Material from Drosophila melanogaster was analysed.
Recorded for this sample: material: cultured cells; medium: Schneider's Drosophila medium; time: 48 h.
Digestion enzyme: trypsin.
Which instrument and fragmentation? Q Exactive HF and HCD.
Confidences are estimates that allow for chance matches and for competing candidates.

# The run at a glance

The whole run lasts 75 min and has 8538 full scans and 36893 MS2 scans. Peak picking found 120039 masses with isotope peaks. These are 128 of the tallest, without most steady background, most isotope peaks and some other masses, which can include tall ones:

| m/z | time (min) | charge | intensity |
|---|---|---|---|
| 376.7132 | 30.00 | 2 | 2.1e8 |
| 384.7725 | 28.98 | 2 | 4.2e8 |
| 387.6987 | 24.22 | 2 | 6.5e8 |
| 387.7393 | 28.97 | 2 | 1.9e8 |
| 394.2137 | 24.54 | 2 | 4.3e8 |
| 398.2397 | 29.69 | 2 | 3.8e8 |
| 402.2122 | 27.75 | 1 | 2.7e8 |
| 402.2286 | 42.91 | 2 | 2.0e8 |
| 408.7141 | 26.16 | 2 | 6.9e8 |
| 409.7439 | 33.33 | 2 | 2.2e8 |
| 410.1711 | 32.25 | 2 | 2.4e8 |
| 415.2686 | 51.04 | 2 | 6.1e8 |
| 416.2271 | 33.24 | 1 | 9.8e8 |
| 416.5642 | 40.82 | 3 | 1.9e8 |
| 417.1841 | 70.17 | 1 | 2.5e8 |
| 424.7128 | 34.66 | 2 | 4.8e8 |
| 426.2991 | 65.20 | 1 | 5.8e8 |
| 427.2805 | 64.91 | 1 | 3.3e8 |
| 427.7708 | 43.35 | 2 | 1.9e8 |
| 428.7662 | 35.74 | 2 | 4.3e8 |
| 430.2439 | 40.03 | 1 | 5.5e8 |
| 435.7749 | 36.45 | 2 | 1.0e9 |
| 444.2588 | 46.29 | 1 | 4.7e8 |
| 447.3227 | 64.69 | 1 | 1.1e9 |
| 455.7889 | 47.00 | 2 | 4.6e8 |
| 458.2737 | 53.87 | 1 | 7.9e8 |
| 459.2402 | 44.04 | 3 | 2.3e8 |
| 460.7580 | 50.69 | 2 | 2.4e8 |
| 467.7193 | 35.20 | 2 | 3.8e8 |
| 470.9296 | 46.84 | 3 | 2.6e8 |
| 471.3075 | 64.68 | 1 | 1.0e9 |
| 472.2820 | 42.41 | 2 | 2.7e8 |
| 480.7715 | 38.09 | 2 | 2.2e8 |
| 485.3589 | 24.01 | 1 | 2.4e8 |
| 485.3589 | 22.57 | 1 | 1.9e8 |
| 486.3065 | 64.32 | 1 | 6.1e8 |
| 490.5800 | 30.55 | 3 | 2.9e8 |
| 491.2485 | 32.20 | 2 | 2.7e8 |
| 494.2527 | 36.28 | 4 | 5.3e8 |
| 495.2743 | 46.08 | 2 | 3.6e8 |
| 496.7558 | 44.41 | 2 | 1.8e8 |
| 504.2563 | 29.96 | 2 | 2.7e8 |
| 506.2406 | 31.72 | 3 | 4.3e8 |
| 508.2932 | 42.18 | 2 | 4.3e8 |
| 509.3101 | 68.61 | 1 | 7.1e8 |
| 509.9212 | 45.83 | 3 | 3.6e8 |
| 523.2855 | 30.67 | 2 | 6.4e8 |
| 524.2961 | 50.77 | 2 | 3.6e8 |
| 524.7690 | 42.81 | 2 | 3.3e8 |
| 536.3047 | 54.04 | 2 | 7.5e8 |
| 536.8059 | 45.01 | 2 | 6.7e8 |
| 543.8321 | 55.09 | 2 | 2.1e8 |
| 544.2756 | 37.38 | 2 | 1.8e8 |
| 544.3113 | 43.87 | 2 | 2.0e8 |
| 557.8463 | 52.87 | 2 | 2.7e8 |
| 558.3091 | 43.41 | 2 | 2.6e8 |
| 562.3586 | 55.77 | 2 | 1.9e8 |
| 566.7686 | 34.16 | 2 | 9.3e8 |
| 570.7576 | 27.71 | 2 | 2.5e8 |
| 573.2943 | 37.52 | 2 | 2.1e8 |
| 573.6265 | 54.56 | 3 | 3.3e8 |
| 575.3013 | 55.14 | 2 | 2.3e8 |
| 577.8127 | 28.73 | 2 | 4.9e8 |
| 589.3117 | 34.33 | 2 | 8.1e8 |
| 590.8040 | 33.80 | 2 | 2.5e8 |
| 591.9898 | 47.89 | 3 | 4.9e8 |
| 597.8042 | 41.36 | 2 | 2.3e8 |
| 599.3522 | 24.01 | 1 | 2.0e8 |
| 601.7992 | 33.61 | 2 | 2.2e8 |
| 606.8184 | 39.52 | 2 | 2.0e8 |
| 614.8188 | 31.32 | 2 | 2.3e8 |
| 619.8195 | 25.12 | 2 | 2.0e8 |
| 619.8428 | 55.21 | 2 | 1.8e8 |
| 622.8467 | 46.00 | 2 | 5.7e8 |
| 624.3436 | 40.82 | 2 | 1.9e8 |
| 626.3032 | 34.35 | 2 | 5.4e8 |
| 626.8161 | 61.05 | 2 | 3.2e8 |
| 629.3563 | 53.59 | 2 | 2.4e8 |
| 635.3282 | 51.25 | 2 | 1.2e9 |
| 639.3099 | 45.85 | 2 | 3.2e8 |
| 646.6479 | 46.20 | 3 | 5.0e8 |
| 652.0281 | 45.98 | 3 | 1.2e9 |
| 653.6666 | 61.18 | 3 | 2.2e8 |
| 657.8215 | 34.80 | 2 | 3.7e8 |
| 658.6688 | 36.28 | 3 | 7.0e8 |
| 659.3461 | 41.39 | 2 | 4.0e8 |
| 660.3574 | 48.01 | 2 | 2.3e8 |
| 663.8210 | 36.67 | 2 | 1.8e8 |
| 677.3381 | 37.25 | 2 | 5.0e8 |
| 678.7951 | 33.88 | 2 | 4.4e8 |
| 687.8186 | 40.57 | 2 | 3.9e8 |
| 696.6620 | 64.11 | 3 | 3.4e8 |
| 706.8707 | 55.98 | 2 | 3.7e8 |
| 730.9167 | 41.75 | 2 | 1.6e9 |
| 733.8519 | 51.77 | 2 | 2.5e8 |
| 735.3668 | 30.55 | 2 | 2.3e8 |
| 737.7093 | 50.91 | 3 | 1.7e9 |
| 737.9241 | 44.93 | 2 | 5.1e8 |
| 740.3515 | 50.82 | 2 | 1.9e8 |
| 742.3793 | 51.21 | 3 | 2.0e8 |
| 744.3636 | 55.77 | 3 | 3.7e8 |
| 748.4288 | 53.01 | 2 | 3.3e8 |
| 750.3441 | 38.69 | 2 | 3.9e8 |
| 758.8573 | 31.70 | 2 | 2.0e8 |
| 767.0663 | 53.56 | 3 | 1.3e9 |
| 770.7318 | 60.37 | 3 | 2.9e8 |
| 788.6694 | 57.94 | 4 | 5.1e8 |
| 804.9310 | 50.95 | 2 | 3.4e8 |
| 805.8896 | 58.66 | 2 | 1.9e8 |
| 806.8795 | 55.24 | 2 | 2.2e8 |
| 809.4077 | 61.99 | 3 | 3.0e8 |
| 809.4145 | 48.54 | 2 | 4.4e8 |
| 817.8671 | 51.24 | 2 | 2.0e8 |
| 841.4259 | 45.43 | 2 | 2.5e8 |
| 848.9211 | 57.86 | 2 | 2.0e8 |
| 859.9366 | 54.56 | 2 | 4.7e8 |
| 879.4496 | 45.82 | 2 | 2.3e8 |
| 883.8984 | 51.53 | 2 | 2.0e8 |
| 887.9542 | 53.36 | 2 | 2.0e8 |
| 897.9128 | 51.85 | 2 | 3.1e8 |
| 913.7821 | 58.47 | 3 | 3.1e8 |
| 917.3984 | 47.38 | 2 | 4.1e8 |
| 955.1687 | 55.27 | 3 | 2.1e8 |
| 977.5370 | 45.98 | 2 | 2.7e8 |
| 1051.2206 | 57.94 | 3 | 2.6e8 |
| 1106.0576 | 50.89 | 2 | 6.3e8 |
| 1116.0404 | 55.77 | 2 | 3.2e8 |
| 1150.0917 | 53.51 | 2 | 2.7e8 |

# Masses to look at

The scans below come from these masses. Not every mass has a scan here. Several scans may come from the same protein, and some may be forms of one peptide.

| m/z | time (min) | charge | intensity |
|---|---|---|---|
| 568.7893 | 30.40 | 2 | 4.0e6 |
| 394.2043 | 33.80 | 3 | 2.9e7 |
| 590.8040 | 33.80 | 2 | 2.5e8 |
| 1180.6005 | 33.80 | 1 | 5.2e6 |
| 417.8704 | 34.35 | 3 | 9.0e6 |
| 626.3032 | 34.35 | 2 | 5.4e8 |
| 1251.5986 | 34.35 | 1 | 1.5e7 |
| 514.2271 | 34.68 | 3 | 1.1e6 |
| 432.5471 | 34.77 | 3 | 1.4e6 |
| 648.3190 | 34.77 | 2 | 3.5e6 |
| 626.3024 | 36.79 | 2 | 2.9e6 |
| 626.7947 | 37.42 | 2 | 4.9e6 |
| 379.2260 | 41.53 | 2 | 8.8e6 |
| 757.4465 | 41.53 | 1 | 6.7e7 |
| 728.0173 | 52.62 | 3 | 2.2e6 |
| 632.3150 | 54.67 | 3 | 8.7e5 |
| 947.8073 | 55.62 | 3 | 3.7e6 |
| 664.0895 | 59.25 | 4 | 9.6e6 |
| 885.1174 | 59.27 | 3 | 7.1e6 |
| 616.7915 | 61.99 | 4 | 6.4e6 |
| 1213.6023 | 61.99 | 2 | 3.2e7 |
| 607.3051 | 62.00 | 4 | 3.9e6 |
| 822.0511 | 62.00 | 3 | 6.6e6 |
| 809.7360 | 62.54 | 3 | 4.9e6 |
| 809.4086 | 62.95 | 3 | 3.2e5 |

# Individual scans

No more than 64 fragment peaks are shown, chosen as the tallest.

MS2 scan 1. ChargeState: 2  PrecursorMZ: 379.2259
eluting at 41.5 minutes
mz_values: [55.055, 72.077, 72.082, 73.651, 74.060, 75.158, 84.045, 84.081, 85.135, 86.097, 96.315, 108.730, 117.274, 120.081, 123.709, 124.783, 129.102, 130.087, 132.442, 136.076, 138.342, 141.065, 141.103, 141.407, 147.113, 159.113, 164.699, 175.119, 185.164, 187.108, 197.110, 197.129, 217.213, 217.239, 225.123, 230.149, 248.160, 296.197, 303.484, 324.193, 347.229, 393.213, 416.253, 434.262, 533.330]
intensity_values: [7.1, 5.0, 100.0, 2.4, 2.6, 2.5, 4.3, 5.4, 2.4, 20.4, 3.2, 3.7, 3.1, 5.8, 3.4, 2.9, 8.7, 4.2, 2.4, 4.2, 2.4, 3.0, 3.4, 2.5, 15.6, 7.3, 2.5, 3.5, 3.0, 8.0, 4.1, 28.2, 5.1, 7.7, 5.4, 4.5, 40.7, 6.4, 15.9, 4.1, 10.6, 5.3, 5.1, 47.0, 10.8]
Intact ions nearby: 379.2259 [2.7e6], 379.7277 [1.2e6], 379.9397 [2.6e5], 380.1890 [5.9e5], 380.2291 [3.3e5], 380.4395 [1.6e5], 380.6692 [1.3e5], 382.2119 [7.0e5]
Interpretation: (pyro)-QLVSVTK (0.99)
Source protein: Heat shock protein 83 (Hsp83, P02828)
Ion assignments:
imm. V: 72.082
imm. T: 74.060
a1: 84.045
imm. K-NH3: 84.081
imm. L/I: 86.097
y1-H2O: 129.102
y1-NH3: 130.087
y1: 147.113
VS-CO internal: 159.113
VS internal: 187.108
a2: 197.129
b2: 225.123
y2-H2O: 230.149
y2: 248.160
a3: 296.197
b3: 324.193
y3: 347.229
b4-H2O: 393.213
y4-H2O: 416.253
y4: 434.262
y5: 533.330

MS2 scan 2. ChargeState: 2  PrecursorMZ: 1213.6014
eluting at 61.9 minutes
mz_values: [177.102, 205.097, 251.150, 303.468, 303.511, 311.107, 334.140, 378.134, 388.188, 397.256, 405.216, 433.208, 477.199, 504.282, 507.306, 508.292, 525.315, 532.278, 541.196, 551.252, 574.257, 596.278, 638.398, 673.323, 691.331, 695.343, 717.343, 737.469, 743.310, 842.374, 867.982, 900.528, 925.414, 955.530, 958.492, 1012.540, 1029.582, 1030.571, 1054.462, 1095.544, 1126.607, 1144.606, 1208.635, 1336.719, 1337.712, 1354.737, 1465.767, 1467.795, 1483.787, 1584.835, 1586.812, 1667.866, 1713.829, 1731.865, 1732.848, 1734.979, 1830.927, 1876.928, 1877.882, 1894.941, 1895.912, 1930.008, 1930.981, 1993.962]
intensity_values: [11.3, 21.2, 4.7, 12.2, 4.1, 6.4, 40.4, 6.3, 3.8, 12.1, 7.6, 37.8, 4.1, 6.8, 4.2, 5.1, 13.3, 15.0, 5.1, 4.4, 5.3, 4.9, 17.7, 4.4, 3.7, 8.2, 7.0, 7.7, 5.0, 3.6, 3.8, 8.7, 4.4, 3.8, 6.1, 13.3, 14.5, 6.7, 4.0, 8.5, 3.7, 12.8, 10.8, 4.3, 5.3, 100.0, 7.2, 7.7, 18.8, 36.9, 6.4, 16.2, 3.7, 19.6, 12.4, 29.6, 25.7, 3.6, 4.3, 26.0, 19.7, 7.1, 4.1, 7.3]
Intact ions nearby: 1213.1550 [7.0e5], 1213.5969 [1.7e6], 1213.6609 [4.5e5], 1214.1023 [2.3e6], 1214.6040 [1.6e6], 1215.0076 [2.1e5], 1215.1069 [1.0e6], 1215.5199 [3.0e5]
Interpretation: GFEVVYM(ox)TEPIDEYVIQHLK (0.99)
Source protein: Heat shock protein 83 (Hsp83, P02828)
Ion assignments:
a2: 177.102
b2: 205.097
HL internal: 251.150
YM(ox) internal: 311.107
b3: 334.140
M(ox)TE internal: 378.134
y3: 397.256
a4: 405.216
b4: 433.208
a5: 504.282
y4-H2O: 507.306
y4-NH3: 508.292
y4: 525.315
b5: 532.278
YM(ox)TE internal: 541.196
y5: 638.398
b6: 695.343
PIDEYV internal: 717.343
y6: 737.469
b7: 842.374
y7: 900.528
b8-H2O: 925.414
y8-NH3: 1012.540
y8: 1029.582
b9-H2O: 1054.462
y9: 1144.606
y11-H2O: 1336.719
y11-NH3: 1337.712
y11: 1354.737
y12-H2O: 1465.767
y12: 1483.787
y13: 1584.835
y14-CH4SO: 1667.866
y14: 1731.865
y15-CH4SO: 1830.927
y15-H2O: 1876.928
y15-NH3: 1877.882
y15: 1894.941
y16-CH4SO: 1930.008

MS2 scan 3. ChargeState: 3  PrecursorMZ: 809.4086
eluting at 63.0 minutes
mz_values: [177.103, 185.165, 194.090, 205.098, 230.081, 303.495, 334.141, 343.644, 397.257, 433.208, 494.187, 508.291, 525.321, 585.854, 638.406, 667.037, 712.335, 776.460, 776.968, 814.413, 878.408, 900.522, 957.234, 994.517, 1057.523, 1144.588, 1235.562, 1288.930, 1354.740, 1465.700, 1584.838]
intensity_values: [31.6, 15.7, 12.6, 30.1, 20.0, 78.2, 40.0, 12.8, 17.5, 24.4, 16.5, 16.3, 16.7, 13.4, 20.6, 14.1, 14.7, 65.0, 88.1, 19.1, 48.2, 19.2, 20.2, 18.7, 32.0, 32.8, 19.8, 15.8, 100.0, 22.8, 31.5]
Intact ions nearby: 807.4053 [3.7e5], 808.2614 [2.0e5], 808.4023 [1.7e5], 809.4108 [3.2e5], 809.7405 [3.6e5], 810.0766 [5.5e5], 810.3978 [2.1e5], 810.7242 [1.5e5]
The same neutral mass as scan 2, in a different charge state. Shared peaks include scan 2's b4, y3, y4, y5, y7, y9, y11 and y13.
Interpretation: GFEVVYM(ox)TEPIDEYVIQHLK (0.90)
Source protein: Heat shock protein 83 (Hsp83, P02828)
Ion assignments:
a2: 177.103
b2: 205.098
b3: 334.141
y3: 397.257
b4: 433.208
y4-NH3: 508.291
y4: 525.321
y5: 638.406
y7: 900.522
y9: 1144.588
y11: 1354.740
y13: 1584.838

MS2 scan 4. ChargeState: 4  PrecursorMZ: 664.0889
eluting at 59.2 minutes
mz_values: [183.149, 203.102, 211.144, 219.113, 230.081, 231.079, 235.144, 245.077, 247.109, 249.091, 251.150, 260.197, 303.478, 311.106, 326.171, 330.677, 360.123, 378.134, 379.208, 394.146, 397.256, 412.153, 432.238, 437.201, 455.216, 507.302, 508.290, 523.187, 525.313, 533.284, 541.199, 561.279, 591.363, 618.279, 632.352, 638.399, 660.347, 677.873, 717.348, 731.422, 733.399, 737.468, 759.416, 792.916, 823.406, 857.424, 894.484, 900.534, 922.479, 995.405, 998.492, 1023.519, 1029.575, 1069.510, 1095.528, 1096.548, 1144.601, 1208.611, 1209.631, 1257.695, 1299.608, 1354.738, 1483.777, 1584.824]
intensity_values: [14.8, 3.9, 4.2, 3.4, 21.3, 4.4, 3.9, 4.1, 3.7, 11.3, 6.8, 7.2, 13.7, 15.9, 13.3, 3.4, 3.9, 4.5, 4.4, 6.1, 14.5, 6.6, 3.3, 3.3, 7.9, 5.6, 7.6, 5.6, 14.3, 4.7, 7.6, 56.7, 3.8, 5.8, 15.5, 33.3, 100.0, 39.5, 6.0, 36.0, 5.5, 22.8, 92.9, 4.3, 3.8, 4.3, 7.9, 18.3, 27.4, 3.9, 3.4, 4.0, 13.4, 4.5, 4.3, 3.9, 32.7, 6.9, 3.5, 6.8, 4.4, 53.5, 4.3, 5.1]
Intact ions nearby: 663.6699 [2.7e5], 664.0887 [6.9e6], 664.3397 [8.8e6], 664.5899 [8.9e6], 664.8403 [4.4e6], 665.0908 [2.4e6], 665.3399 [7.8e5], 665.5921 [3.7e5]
Compared with scan 3, this peptide measures about 227.12 Da heavier. Shared peaks include scan 3's y3, y4, y5, y7, y9, y11 and y13.
Interpretation: ARGFEVVYM(ox)TEPIDEYVIQHLK (0.99)
Source protein: Heat shock protein 83 (Hsp83, P02828)
Ion assignments:
PI-CO internal: 183.149
PI internal: 211.144
M(ox)T-H2O internal: 231.079
DE internal: 245.077
M(ox)T internal: 249.091
HL internal: 251.150
y2: 260.197
YM(ox) internal: 311.106
PID internal: 326.171
b6++: 330.677
M(ox)TE-H2O internal: 360.123
M(ox)TE internal: 378.134
IQH internal: 379.208
YM(ox)T-H2O internal: 394.146
y3: 397.256
YM(ox)T internal: 412.153
b4: 432.238
EPID internal: 455.216
y4-H2O: 507.302
y4-NH3: 508.290
y4: 525.313
a5: 533.284
YM(ox)TE internal: 541.199
b5: 561.279
PIDEY internal: 618.279
a6: 632.352
y5: 638.399
b6: 660.347
y11++: 677.873
PIDEYV internal: 717.348
a7: 731.422
y6: 737.468
b7: 759.416
y13++: 792.916
y14-H2O++: 857.424
a8: 894.484
y7: 900.534
b8: 922.479
y8: 1029.575
b9: 1069.510
y9: 1144.601
y10: 1257.695
b11: 1299.608
y11: 1354.738
y12: 1483.777
y13: 1584.824

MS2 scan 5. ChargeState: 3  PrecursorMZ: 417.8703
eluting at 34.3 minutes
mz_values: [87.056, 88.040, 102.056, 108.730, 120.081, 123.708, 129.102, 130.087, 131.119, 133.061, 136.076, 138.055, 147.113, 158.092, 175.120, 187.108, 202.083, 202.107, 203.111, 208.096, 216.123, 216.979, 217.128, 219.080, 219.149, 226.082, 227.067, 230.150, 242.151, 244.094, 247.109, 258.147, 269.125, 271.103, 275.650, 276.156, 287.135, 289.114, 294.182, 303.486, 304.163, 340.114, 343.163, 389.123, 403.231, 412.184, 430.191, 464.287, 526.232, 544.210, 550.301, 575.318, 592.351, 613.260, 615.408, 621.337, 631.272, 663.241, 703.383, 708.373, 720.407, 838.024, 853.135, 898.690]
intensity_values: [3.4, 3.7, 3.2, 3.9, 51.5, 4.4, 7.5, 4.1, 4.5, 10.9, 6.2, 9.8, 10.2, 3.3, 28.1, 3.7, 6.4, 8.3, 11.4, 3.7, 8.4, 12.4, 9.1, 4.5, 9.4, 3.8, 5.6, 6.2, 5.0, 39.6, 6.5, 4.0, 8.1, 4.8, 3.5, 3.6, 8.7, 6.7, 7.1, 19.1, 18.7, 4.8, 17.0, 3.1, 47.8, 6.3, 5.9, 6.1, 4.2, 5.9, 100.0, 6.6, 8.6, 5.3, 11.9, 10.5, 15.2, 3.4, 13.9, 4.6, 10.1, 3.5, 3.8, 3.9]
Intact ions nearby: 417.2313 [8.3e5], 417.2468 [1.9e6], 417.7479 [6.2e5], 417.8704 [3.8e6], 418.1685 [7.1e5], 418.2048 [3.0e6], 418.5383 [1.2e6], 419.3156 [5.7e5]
Interpretation: DQVSNSAFVER (0.99)
Source protein: Heat shock protein 83 (Hsp83, P02828)
Ion assignments:
imm. N: 87.056
a1: 88.040
imm. E: 102.056
imm. F: 120.081
y1-NH3: 158.092
y1: 175.120
VS internal: 187.108
SN internal: 202.083
b2-H2O: 226.082
b2-NH3: 227.067
b2: 244.094
SNS-H2O internal: 271.103
y4++: 275.650
y2-NH3: 287.135
SNS internal: 289.114
y2: 304.163
b3: 343.163
y3: 403.231
b4-H2O: 412.184
b4: 430.191
b5-H2O: 526.232
y4: 550.301
b6-H2O: 613.260
y5: 621.337
b6: 631.272
y6: 708.373

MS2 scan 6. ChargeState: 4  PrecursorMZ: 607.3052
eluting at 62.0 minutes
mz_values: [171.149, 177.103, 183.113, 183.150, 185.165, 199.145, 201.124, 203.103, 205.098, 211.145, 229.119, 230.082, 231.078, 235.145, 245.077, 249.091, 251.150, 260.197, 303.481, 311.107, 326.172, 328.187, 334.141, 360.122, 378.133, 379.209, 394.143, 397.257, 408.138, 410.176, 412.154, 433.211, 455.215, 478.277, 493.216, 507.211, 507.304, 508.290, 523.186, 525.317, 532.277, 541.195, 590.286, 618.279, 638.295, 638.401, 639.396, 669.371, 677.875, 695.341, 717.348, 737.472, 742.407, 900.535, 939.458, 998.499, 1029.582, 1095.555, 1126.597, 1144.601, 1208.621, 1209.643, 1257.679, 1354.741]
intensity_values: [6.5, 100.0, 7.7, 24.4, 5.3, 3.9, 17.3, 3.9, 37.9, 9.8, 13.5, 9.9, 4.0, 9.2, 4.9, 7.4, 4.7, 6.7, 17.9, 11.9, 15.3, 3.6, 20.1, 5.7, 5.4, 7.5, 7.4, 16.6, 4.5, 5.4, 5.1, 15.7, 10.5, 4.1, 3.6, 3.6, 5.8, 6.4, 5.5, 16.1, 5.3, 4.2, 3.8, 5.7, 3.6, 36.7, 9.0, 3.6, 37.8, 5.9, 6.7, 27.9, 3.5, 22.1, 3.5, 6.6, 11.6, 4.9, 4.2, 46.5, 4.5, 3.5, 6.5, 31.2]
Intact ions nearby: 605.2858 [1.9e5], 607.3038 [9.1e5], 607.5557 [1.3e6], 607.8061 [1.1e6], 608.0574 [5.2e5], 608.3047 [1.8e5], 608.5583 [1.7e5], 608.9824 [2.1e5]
The same neutral mass as scan 2, in a different charge state and at about the same time. Recurring here: that scan's y3, y4, y5, y6, y7, y8, y9 and y11.
Interpretation: GFEVVYM(ox)TEPIDEYVIQHLK (0.99)
Source protein: Heat shock protein 83 (Hsp83, P02828)
Ion assignments:
VV-CO internal: 171.149
a2: 177.103
PI-CO internal: 183.150
VV internal: 199.145
EV-CO internal: 201.124
b2: 205.098
PI internal: 211.145
EV internal: 229.119
DE internal: 245.077
M(ox)T internal: 249.091
HL internal: 251.150
y2: 260.197
YM(ox) internal: 311.107
PID internal: 326.172
EVV internal: 328.187
b3: 334.141
M(ox)TE-H2O internal: 360.122
M(ox)TE internal: 378.133
IQH internal: 379.209
YM(ox)T-H2O internal: 394.143
y3: 397.257
VYM(ox) internal: 410.176
YM(ox)T internal: 412.154
b4: 433.211
EPID internal: 455.215
VIQH internal: 478.277
DEYV internal: 507.211
y4-H2O: 507.304
y4-NH3: 508.290
y4: 525.317
b5: 532.277
YM(ox)TE internal: 541.195
PIDEY internal: 618.279
y5: 638.401
y11++: 677.875
b6: 695.341
PIDEYV internal: 717.348
y6: 737.472
y7: 900.535
y15-NH3++: 939.458
y8: 1029.582
y9-H2O: 1126.597
y9: 1144.601
y10: 1257.679
y11: 1354.741

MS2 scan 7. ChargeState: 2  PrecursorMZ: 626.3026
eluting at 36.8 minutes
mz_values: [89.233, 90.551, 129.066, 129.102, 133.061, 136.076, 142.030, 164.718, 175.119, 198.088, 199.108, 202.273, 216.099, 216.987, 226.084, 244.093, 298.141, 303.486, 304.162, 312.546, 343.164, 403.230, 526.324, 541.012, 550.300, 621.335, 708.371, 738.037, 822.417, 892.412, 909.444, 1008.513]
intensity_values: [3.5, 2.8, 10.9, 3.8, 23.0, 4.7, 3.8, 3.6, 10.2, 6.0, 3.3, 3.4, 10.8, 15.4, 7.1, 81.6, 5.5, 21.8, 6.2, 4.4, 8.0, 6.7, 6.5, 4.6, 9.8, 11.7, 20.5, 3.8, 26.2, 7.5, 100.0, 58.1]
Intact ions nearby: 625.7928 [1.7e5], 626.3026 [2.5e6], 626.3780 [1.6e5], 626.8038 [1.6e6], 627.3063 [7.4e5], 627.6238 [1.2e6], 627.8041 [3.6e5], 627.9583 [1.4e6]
Same neutral mass as scan 5, at another charge, but 2 min later. The peaks in common include that scan's b2, b3, y1, y2, y3, y4, y5 and y6.
Interpretation: DQVSNSAFVER (0.99)
Source protein: Heat shock protein 83 (Hsp83, P02828)
Ion assignments:
y1: 175.119
a2: 216.099
b2-H2O: 226.084
b2: 244.093
y2: 304.162
b3: 343.164
y3: 403.230
y4: 550.300
y5: 621.335
y6: 708.371
y7: 822.417
y8-NH3: 892.412
y8: 909.444
y9: 1008.513

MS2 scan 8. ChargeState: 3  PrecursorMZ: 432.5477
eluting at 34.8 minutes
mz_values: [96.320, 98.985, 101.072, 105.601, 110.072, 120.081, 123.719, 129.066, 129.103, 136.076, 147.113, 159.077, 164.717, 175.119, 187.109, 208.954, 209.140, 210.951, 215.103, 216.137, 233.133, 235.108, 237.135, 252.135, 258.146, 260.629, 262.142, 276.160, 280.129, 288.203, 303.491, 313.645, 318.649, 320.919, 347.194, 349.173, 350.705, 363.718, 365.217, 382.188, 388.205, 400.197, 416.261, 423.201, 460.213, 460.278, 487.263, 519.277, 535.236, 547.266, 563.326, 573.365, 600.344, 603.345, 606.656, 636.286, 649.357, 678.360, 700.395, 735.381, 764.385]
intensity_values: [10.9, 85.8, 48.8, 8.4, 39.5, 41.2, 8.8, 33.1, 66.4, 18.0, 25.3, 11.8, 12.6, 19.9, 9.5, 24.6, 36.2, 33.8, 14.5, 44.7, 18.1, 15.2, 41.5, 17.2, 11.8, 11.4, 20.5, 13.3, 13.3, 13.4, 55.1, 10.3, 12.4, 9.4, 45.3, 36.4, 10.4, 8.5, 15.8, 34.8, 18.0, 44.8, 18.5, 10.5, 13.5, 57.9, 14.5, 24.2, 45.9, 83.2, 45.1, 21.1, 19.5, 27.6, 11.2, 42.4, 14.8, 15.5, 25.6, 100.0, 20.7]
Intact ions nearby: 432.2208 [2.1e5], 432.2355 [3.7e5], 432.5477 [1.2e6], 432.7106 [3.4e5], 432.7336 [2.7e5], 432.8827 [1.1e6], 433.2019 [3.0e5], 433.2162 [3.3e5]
Interpretation: HVYFITGESKD (0.99)
Source protein: Heat shock protein 83 (Hsp83, P02828)
Ion assignments:
imm. H: 110.072
imm. F: 120.081
imm. Y: 136.076
a2: 209.140
b2: 237.135
y2: 262.142
y6++: 318.649
y3: 349.173
b3-H2O: 382.188
b3: 400.197
y5: 535.236
b4: 547.266
y6: 636.286

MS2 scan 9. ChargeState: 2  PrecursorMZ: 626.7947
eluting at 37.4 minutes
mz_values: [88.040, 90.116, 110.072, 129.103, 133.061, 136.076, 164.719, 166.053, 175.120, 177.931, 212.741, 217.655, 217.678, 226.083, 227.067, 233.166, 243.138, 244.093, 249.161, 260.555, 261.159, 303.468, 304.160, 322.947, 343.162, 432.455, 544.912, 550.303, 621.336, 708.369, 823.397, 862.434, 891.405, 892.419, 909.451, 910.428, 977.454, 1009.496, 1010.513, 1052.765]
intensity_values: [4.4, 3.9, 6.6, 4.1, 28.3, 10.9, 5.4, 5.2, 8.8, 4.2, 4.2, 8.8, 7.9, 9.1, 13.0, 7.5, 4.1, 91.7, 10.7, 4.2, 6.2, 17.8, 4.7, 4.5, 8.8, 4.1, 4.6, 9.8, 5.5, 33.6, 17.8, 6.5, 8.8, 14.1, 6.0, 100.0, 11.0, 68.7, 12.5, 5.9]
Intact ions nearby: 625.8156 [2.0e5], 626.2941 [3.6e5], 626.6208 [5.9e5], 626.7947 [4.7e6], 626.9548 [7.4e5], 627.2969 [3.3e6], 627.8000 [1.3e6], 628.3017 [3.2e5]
Compared with scan 7, this peptide measures about 0.98 Da heavier. Shared peaks include scan 7's b2, b3, y1, y2, y4, y5 and y6. Moved by the same mass: that scan's y7 to 823.397, y8 to 910.428, y9 to 1009.496.
Interpretation: DQVSN(deam)SAFVER (0.99)
Source protein: Heat shock protein 83 (Hsp83, P02828)
Ion assignments:
a1: 88.040
y1: 175.120
b2-H2O: 226.083
b2-NH3: 227.067
b2: 244.093
y2: 304.160
b3: 343.162
y4: 550.303
y5: 621.336
y6: 708.369
y7: 823.397
y8-H2O: 892.419
y8: 910.428
y9: 1009.496

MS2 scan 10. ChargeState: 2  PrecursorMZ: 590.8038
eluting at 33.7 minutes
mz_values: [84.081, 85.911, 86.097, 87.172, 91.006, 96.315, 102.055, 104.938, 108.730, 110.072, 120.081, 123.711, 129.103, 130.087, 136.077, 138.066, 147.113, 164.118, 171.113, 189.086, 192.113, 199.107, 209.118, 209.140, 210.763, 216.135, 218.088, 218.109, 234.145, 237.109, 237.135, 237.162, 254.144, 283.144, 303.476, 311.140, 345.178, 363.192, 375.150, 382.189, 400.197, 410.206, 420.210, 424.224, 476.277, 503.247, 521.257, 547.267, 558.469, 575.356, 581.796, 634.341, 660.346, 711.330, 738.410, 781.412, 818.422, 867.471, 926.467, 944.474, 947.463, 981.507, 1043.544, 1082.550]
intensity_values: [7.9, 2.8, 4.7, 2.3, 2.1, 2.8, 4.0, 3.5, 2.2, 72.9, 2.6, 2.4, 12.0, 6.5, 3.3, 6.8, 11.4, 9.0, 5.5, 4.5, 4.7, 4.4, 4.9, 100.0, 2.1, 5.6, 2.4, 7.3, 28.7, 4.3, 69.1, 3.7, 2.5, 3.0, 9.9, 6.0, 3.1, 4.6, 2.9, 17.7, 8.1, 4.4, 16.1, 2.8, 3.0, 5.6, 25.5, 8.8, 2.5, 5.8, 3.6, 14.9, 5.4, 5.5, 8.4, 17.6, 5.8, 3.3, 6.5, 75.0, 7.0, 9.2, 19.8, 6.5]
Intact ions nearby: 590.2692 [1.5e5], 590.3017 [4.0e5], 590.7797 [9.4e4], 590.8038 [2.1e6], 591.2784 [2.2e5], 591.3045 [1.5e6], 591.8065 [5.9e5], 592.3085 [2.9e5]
Against scan 8, this peptide measures about 115.03 Da lighter. The peaks in common include scan 8's b2, b3 and b4. Shifted by that mass: scan 8's y2 to 147.113 (y1 here), y3 to 234.145 (y2 here), y5 to 420.210 (y4 here), y6 to 521.257 (y5 here).
Interpretation: HVYFITGESK (0.99)
Source protein: Heat shock protein 83 (Hsp83, P02828)
Ion assignments:
imm. K-NH3: 84.081
imm. L/I: 86.097
imm. E: 102.055
imm. H: 110.072
imm. F: 120.081
y1-H2O: 129.103
y1-NH3: 130.087
imm. Y: 136.077
y1: 147.113
a2: 209.140
y2-H2O: 216.135
y2: 234.145
b2: 237.135
YF-CO internal: 283.144
YF internal: 311.140
y3-H2O: 345.178
y3: 363.192
TGES internal: 375.150
b3-H2O: 382.189
b3: 400.197
VYF internal: 410.206
y4: 420.210
YFI internal: 424.224
y5-H2O: 503.247
y5: 521.257
b4: 547.267
prec-H2O++: 581.796
y6: 634.341
b5: 660.346
y7: 781.412
b7: 818.422
y8-H2O: 926.467
y8: 944.474
b8: 947.463
y9: 1043.544

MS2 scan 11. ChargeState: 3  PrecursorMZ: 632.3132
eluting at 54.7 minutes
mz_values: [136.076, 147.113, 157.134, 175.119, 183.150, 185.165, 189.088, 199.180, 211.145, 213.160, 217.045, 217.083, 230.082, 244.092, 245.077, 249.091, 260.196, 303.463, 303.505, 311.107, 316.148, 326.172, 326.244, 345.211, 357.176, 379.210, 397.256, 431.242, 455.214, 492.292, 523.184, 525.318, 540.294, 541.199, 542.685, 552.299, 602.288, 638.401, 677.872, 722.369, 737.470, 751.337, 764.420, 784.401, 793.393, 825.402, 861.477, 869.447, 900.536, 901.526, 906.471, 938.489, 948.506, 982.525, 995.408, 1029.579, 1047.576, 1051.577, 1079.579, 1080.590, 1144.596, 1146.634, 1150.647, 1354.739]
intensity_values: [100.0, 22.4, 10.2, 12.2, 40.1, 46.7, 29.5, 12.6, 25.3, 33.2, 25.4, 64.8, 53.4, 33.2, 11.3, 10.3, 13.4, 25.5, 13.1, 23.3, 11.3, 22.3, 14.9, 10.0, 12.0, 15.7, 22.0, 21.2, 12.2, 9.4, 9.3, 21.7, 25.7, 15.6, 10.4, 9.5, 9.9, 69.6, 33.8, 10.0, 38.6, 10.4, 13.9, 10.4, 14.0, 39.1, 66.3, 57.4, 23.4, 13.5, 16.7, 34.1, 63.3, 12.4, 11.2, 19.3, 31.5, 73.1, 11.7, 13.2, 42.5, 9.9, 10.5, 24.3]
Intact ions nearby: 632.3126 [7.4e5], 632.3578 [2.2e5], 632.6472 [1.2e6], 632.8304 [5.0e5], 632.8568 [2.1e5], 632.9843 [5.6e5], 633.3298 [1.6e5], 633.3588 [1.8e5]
Relative to scan 2, the neutral mass is about 531.27 Da lighter. The peaks in common include that scan's y3, y4, y5, y6, y7, y8, y9 and y11. Moved by the same mass: that scan's b7 to 311.107 (b2 here).
Interpretation: YM(ox)TEPIDEYVIQHLK (0.99)
Source protein: Heat shock protein 83 (Hsp83, P02828)
Ion assignments:
imm. Y: 136.076
y1: 147.113
y2: 260.196
b2: 311.107
PID internal: 326.172
IQH internal: 379.210
y3: 397.256
EPID internal: 455.214
IQHL internal: 492.292
b4-H2O: 523.184
y4: 525.318
b4: 541.199
y5: 638.401
y11++: 677.872
y6: 737.470
b6: 751.337
y13-NH3++: 784.401
y7: 900.536
b8: 995.408
y8: 1029.579
y9: 1144.596
y11: 1354.739

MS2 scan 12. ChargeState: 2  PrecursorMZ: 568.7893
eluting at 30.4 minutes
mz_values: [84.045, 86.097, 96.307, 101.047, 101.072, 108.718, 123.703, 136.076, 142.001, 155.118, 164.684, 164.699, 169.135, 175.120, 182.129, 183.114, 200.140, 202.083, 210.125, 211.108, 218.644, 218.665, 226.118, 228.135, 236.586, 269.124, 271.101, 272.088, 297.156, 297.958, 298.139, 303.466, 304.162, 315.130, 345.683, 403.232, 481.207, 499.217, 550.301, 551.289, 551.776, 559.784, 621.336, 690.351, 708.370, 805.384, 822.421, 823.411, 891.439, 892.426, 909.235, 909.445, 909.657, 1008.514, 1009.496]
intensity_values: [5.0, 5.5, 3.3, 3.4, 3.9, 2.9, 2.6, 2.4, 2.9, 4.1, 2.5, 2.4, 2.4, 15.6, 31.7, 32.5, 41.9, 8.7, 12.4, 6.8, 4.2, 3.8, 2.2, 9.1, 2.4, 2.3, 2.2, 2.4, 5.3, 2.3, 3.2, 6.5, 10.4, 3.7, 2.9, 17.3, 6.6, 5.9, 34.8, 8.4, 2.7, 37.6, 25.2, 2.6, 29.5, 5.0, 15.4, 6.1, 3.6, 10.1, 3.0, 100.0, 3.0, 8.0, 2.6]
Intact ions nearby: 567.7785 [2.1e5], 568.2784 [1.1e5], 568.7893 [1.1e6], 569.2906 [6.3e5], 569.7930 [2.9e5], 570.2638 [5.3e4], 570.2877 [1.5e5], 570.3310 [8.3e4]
Relative to scan 5, this peptide measures about 115.03 Da lighter. Recurring here: that scan's y1, y2, y3, y4, y5 and y6. Moved by the same mass: scan 5's b3 to 228.135 (b2 here).
Interpretation: QVSNSAFVER (0.99)
Source protein: Heat shock protein 83 (Hsp83, P02828)
Ion assignments:
imm. E-H2O: 84.045
a1: 101.072
y1: 175.120
a2: 200.140
SN internal: 202.083
b2-H2O: 210.125
b2-NH3: 211.108
b2: 228.135
b3-H2O: 297.156
b3-NH3: 298.139
y2: 304.162
y6-H2O++: 345.683
y3: 403.232
b5-NH3: 499.217
y4: 550.301
prec-H2O++: 559.784
y5: 621.336
y6: 708.370
y7-NH3: 805.384
y7: 822.421
y8-H2O: 891.439
y8-NH3: 892.426
y8: 909.445
y9: 1008.514

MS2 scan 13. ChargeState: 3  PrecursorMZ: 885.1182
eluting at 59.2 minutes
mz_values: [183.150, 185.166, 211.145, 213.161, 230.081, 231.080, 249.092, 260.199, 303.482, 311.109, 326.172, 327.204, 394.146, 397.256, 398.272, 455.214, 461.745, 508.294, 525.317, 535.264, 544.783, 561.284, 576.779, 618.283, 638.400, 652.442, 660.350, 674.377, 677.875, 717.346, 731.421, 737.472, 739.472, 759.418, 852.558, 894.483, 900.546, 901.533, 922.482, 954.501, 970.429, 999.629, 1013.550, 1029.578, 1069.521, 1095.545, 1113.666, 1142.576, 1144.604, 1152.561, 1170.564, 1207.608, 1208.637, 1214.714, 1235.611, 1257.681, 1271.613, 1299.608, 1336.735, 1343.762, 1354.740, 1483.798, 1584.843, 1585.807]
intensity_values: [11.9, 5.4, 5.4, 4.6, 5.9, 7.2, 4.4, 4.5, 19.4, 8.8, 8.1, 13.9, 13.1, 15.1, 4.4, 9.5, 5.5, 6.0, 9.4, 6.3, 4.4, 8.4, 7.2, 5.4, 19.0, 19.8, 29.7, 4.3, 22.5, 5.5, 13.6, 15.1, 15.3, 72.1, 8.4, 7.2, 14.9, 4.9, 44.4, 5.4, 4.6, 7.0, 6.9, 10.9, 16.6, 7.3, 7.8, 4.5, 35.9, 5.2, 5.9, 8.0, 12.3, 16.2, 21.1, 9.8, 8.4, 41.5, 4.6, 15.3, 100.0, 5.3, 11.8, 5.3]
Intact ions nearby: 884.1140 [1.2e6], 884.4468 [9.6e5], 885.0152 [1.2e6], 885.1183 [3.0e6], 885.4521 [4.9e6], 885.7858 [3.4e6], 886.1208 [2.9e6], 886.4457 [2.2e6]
Same neutral mass as scan 4, at another charge and at about the same time. Shared peaks include scan 4's y7, y8, y9, y10, y11, y11++, y12 and y13.
Interpretation: ARGFEVVYM(ox)TEPIDEYVIQHLK (0.99)
Source protein: Heat shock protein 83 (Hsp83, P02828)
Ion assignments:
PI-CO internal: 183.150
PI internal: 211.145
M(ox)T-H2O internal: 231.080
M(ox)T internal: 249.092
y2: 260.199
YM(ox) internal: 311.109
PID internal: 326.172
y3: 397.256
EPID internal: 455.214
b8++: 461.745
y4-NH3: 508.294
y4: 525.317
b9++: 535.264
b5: 561.284
b10-H2O++: 576.779
PIDEY internal: 618.283
y5: 638.400
b6: 660.350
y11++: 677.875
PIDEYV internal: 717.346
a7: 731.421
y6: 737.472
b7: 759.418
a8: 894.483
y7: 900.546
b8: 922.482
y8: 1029.578
b9: 1069.521
a10: 1142.576
y9: 1144.604
b10-H2O: 1152.561
b10: 1170.564
b11-CH4SO: 1235.611
y10: 1257.681
a11: 1271.613
b11: 1299.608
y11-H2O: 1336.735
y11: 1354.740
y12: 1483.798
y13: 1584.843
Likely co-fragmented peptide: VLNVETNFISPPVIVK, 2+, precursor 885.01. Ions: b2 213.161, b3 327.204, y6 652.442, y7 739.472, y8 852.558, y9 999.629, y10 1113.666, y11 1214.714, y12 1343.762

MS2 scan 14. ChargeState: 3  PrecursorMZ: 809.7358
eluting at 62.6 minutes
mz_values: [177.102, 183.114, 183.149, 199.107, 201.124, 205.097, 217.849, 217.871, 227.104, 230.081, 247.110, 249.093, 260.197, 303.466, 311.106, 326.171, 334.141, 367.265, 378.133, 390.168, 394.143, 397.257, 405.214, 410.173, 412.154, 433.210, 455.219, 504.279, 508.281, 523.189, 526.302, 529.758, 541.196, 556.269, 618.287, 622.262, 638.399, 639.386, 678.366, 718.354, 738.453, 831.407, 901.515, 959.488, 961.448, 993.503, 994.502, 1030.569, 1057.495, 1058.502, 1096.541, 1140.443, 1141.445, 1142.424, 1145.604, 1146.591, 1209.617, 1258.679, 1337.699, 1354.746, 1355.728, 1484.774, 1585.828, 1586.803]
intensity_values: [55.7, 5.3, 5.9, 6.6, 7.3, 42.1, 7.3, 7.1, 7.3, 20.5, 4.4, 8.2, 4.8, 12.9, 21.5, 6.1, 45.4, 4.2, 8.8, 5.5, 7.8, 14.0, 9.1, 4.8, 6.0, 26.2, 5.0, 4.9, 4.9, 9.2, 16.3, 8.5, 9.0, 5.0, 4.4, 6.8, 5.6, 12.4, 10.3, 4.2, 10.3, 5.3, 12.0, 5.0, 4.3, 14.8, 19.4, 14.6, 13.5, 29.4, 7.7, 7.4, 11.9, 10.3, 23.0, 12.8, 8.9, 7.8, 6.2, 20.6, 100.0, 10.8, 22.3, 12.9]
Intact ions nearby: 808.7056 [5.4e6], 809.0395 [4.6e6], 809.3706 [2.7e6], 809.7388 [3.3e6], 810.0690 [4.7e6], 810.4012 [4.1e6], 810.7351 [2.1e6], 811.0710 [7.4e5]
Against scan 3, the neutral mass is about 0.98 Da heavier. Shared peaks include scan 3's b2, b3, b4 and y3. Moved by the same mass: scan 3's y4 to 526.302, y5 to 639.386, y7 to 901.515, y11 to 1355.728, y13 to 1585.828.
Interpretation: GFEVVYM(ox)TEPIDEYVIQ(deam)HLK (0.99)
Source protein: Heat shock protein 83 (Hsp83, P02828)
Ion assignments:
a2: 177.102
EP-CO internal: 199.107
b2: 205.097
EP internal: 227.104
M(ox)T internal: 249.093
y2: 260.197
YM(ox) internal: 311.106
PID internal: 326.171
b3: 334.141
M(ox)TE internal: 378.133
YM(ox)T-H2O internal: 394.143
y3: 397.257
a4: 405.214
YM(ox)T internal: 412.154
b4: 433.210
EPID internal: 455.219
y4: 526.302
YM(ox)TE internal: 541.196
y5: 639.386
y11++: 678.366
y6: 738.453
y7: 901.515
y8: 1030.569
y9: 1145.604
y10: 1258.679
y11-H2O: 1337.699
y11: 1355.728
y12: 1484.774
y13: 1585.828

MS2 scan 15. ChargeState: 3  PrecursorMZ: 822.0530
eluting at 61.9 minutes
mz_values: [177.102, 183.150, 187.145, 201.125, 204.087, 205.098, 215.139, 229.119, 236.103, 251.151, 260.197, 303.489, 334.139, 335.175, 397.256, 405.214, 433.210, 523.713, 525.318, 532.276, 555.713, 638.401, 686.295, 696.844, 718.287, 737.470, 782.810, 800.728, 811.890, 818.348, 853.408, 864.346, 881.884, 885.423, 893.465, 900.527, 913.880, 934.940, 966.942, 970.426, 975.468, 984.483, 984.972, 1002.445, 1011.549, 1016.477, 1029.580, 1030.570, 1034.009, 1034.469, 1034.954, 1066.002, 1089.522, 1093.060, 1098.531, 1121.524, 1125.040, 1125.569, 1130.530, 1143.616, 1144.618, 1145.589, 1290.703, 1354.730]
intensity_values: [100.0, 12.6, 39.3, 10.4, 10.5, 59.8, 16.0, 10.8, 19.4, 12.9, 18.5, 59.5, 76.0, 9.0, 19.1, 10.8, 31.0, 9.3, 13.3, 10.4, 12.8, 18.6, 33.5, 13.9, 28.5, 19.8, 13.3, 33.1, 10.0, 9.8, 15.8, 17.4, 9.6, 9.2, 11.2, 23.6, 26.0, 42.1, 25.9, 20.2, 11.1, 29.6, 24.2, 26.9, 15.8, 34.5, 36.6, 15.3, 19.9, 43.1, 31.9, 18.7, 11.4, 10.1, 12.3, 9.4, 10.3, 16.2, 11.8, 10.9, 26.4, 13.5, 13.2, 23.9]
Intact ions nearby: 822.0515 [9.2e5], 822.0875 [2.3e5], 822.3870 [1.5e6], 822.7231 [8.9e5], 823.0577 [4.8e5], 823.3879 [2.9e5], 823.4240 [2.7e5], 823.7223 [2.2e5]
Relative to scan 3, the neutral mass is about 37.93 Da heavier. The peaks in common include that scan's b2, b3, b4, y3, y4, y5, y7 and y11.
Interpretation: GFEVVYM(ox)TEPIDEYVIQHLK + a calcium ion in place of two protons (+37.947 Da) (site open) (0.90)
Source protein: Heat shock protein 83 (Hsp83, P02828)
Ion assignments:
a2: 177.102
EV-CO internal: 201.125
b2: 205.098
EV internal: 229.119
HL internal: 251.151
y2: 260.197
b3: 334.139
y3: 397.256
a4: 405.214
b4: 433.210
y4: 525.318
b5: 532.276
y5: 638.401
y6: 737.470
y13++: 811.890
y14-CH4SO++: 853.408
y14++: 885.423
y7: 900.527
y15-CH4SO++: 934.940
y15++: 966.942
y16-CH4SO++: 984.483
y8-H2O: 1011.549
y16++: 1016.477
y8: 1029.580
y17-CH4SO++: 1034.009
y17++: 1066.002
y18-CH4SO++: 1098.531
y18-H2O++: 1121.524
y18++: 1130.530
y9: 1144.618
y11: 1354.730

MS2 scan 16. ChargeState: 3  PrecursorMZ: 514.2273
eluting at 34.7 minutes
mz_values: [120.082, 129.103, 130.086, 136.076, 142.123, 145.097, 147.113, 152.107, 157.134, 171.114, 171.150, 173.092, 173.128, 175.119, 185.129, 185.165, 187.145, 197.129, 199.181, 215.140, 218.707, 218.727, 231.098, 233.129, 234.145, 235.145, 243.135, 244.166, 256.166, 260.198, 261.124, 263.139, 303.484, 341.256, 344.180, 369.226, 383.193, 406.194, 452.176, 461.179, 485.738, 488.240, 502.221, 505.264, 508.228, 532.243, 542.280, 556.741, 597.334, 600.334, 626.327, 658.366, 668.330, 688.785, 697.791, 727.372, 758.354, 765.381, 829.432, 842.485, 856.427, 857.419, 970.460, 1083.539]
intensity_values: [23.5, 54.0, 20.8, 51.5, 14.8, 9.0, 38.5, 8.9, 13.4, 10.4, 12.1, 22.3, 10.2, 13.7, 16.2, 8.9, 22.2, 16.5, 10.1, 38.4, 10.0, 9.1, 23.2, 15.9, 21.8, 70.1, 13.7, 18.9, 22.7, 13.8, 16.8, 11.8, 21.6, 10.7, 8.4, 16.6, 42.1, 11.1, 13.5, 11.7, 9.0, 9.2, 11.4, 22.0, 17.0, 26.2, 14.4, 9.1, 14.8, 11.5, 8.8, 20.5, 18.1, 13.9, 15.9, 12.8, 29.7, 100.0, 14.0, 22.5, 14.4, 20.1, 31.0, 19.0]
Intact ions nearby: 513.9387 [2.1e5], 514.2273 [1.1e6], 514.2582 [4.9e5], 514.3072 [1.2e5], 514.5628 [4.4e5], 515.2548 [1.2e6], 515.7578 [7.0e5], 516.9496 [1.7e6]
Interpretation: unidentified

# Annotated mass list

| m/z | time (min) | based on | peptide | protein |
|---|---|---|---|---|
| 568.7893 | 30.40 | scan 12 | QVSNSAFVER | Hsp83 |
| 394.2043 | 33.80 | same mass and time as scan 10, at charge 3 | HVYFITGESK | Hsp83 |
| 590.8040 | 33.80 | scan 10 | HVYFITGESK | Hsp83 |
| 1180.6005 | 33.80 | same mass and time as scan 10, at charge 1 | HVYFITGESK | Hsp83 |
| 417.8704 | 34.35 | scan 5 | DQVSNSAFVER | Hsp83 |
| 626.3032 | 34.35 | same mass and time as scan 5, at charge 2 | DQVSNSAFVER | Hsp83 |
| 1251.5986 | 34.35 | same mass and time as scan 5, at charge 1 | DQVSNSAFVER | Hsp83 |
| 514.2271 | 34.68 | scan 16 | unknown | - |
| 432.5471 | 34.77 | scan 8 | HVYFITGESKD | Hsp83 |
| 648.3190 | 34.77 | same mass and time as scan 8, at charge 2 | HVYFITGESKD | Hsp83 |
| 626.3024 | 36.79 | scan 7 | DQVSNSAFVER | Hsp83 |
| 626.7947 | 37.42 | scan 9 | DQVSN(deam)SAFVER | Hsp83 |
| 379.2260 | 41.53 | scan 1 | (pyro)-QLVSVTK | Hsp83 |
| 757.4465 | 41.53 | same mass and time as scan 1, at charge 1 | (pyro)-QLVSVTK | Hsp83 |
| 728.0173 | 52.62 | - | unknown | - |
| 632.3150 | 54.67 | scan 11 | YM(ox)TEPIDEYVIQHLK | Hsp83 |
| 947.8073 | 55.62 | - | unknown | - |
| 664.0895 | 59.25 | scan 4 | ARGFEVVYM(ox)TEPIDEYVIQHLK | Hsp83 |
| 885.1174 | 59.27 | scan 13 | ARGFEVVYM(ox)TEPIDEYVIQHLK | Hsp83 |
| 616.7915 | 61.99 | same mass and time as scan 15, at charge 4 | GFEVVYM(ox)TEPIDEYVIQHLK with a calcium ion in place of two protons (+37.947 Da) (unlocalised) | Hsp83 |
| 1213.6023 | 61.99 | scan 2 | GFEVVYM(ox)TEPIDEYVIQHLK | Hsp83 |
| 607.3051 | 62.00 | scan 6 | GFEVVYM(ox)TEPIDEYVIQHLK | Hsp83 |
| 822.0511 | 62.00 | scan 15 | GFEVVYM(ox)TEPIDEYVIQHLK, carrying a calcium ion in place of two protons (+37.947 Da) at an undetermined site | Hsp83 |
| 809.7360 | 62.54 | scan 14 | GFEVVYM(ox)TEPIDEYVIQ(deam)HLK | Hsp83 |
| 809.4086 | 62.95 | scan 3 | GFEVVYM(ox)TEPIDEYVIQHLK | Hsp83 |

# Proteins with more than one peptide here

- Scans 1, 2, 3, 4, 5, 6, 7, 8, 9, 10, 11, 12, 13, 14 and 15: 8 peptides of Heat shock protein 83 (Hsp83, P02828). These scans cover residues 475-495, 498-519 and 525-531 of its 717 residues.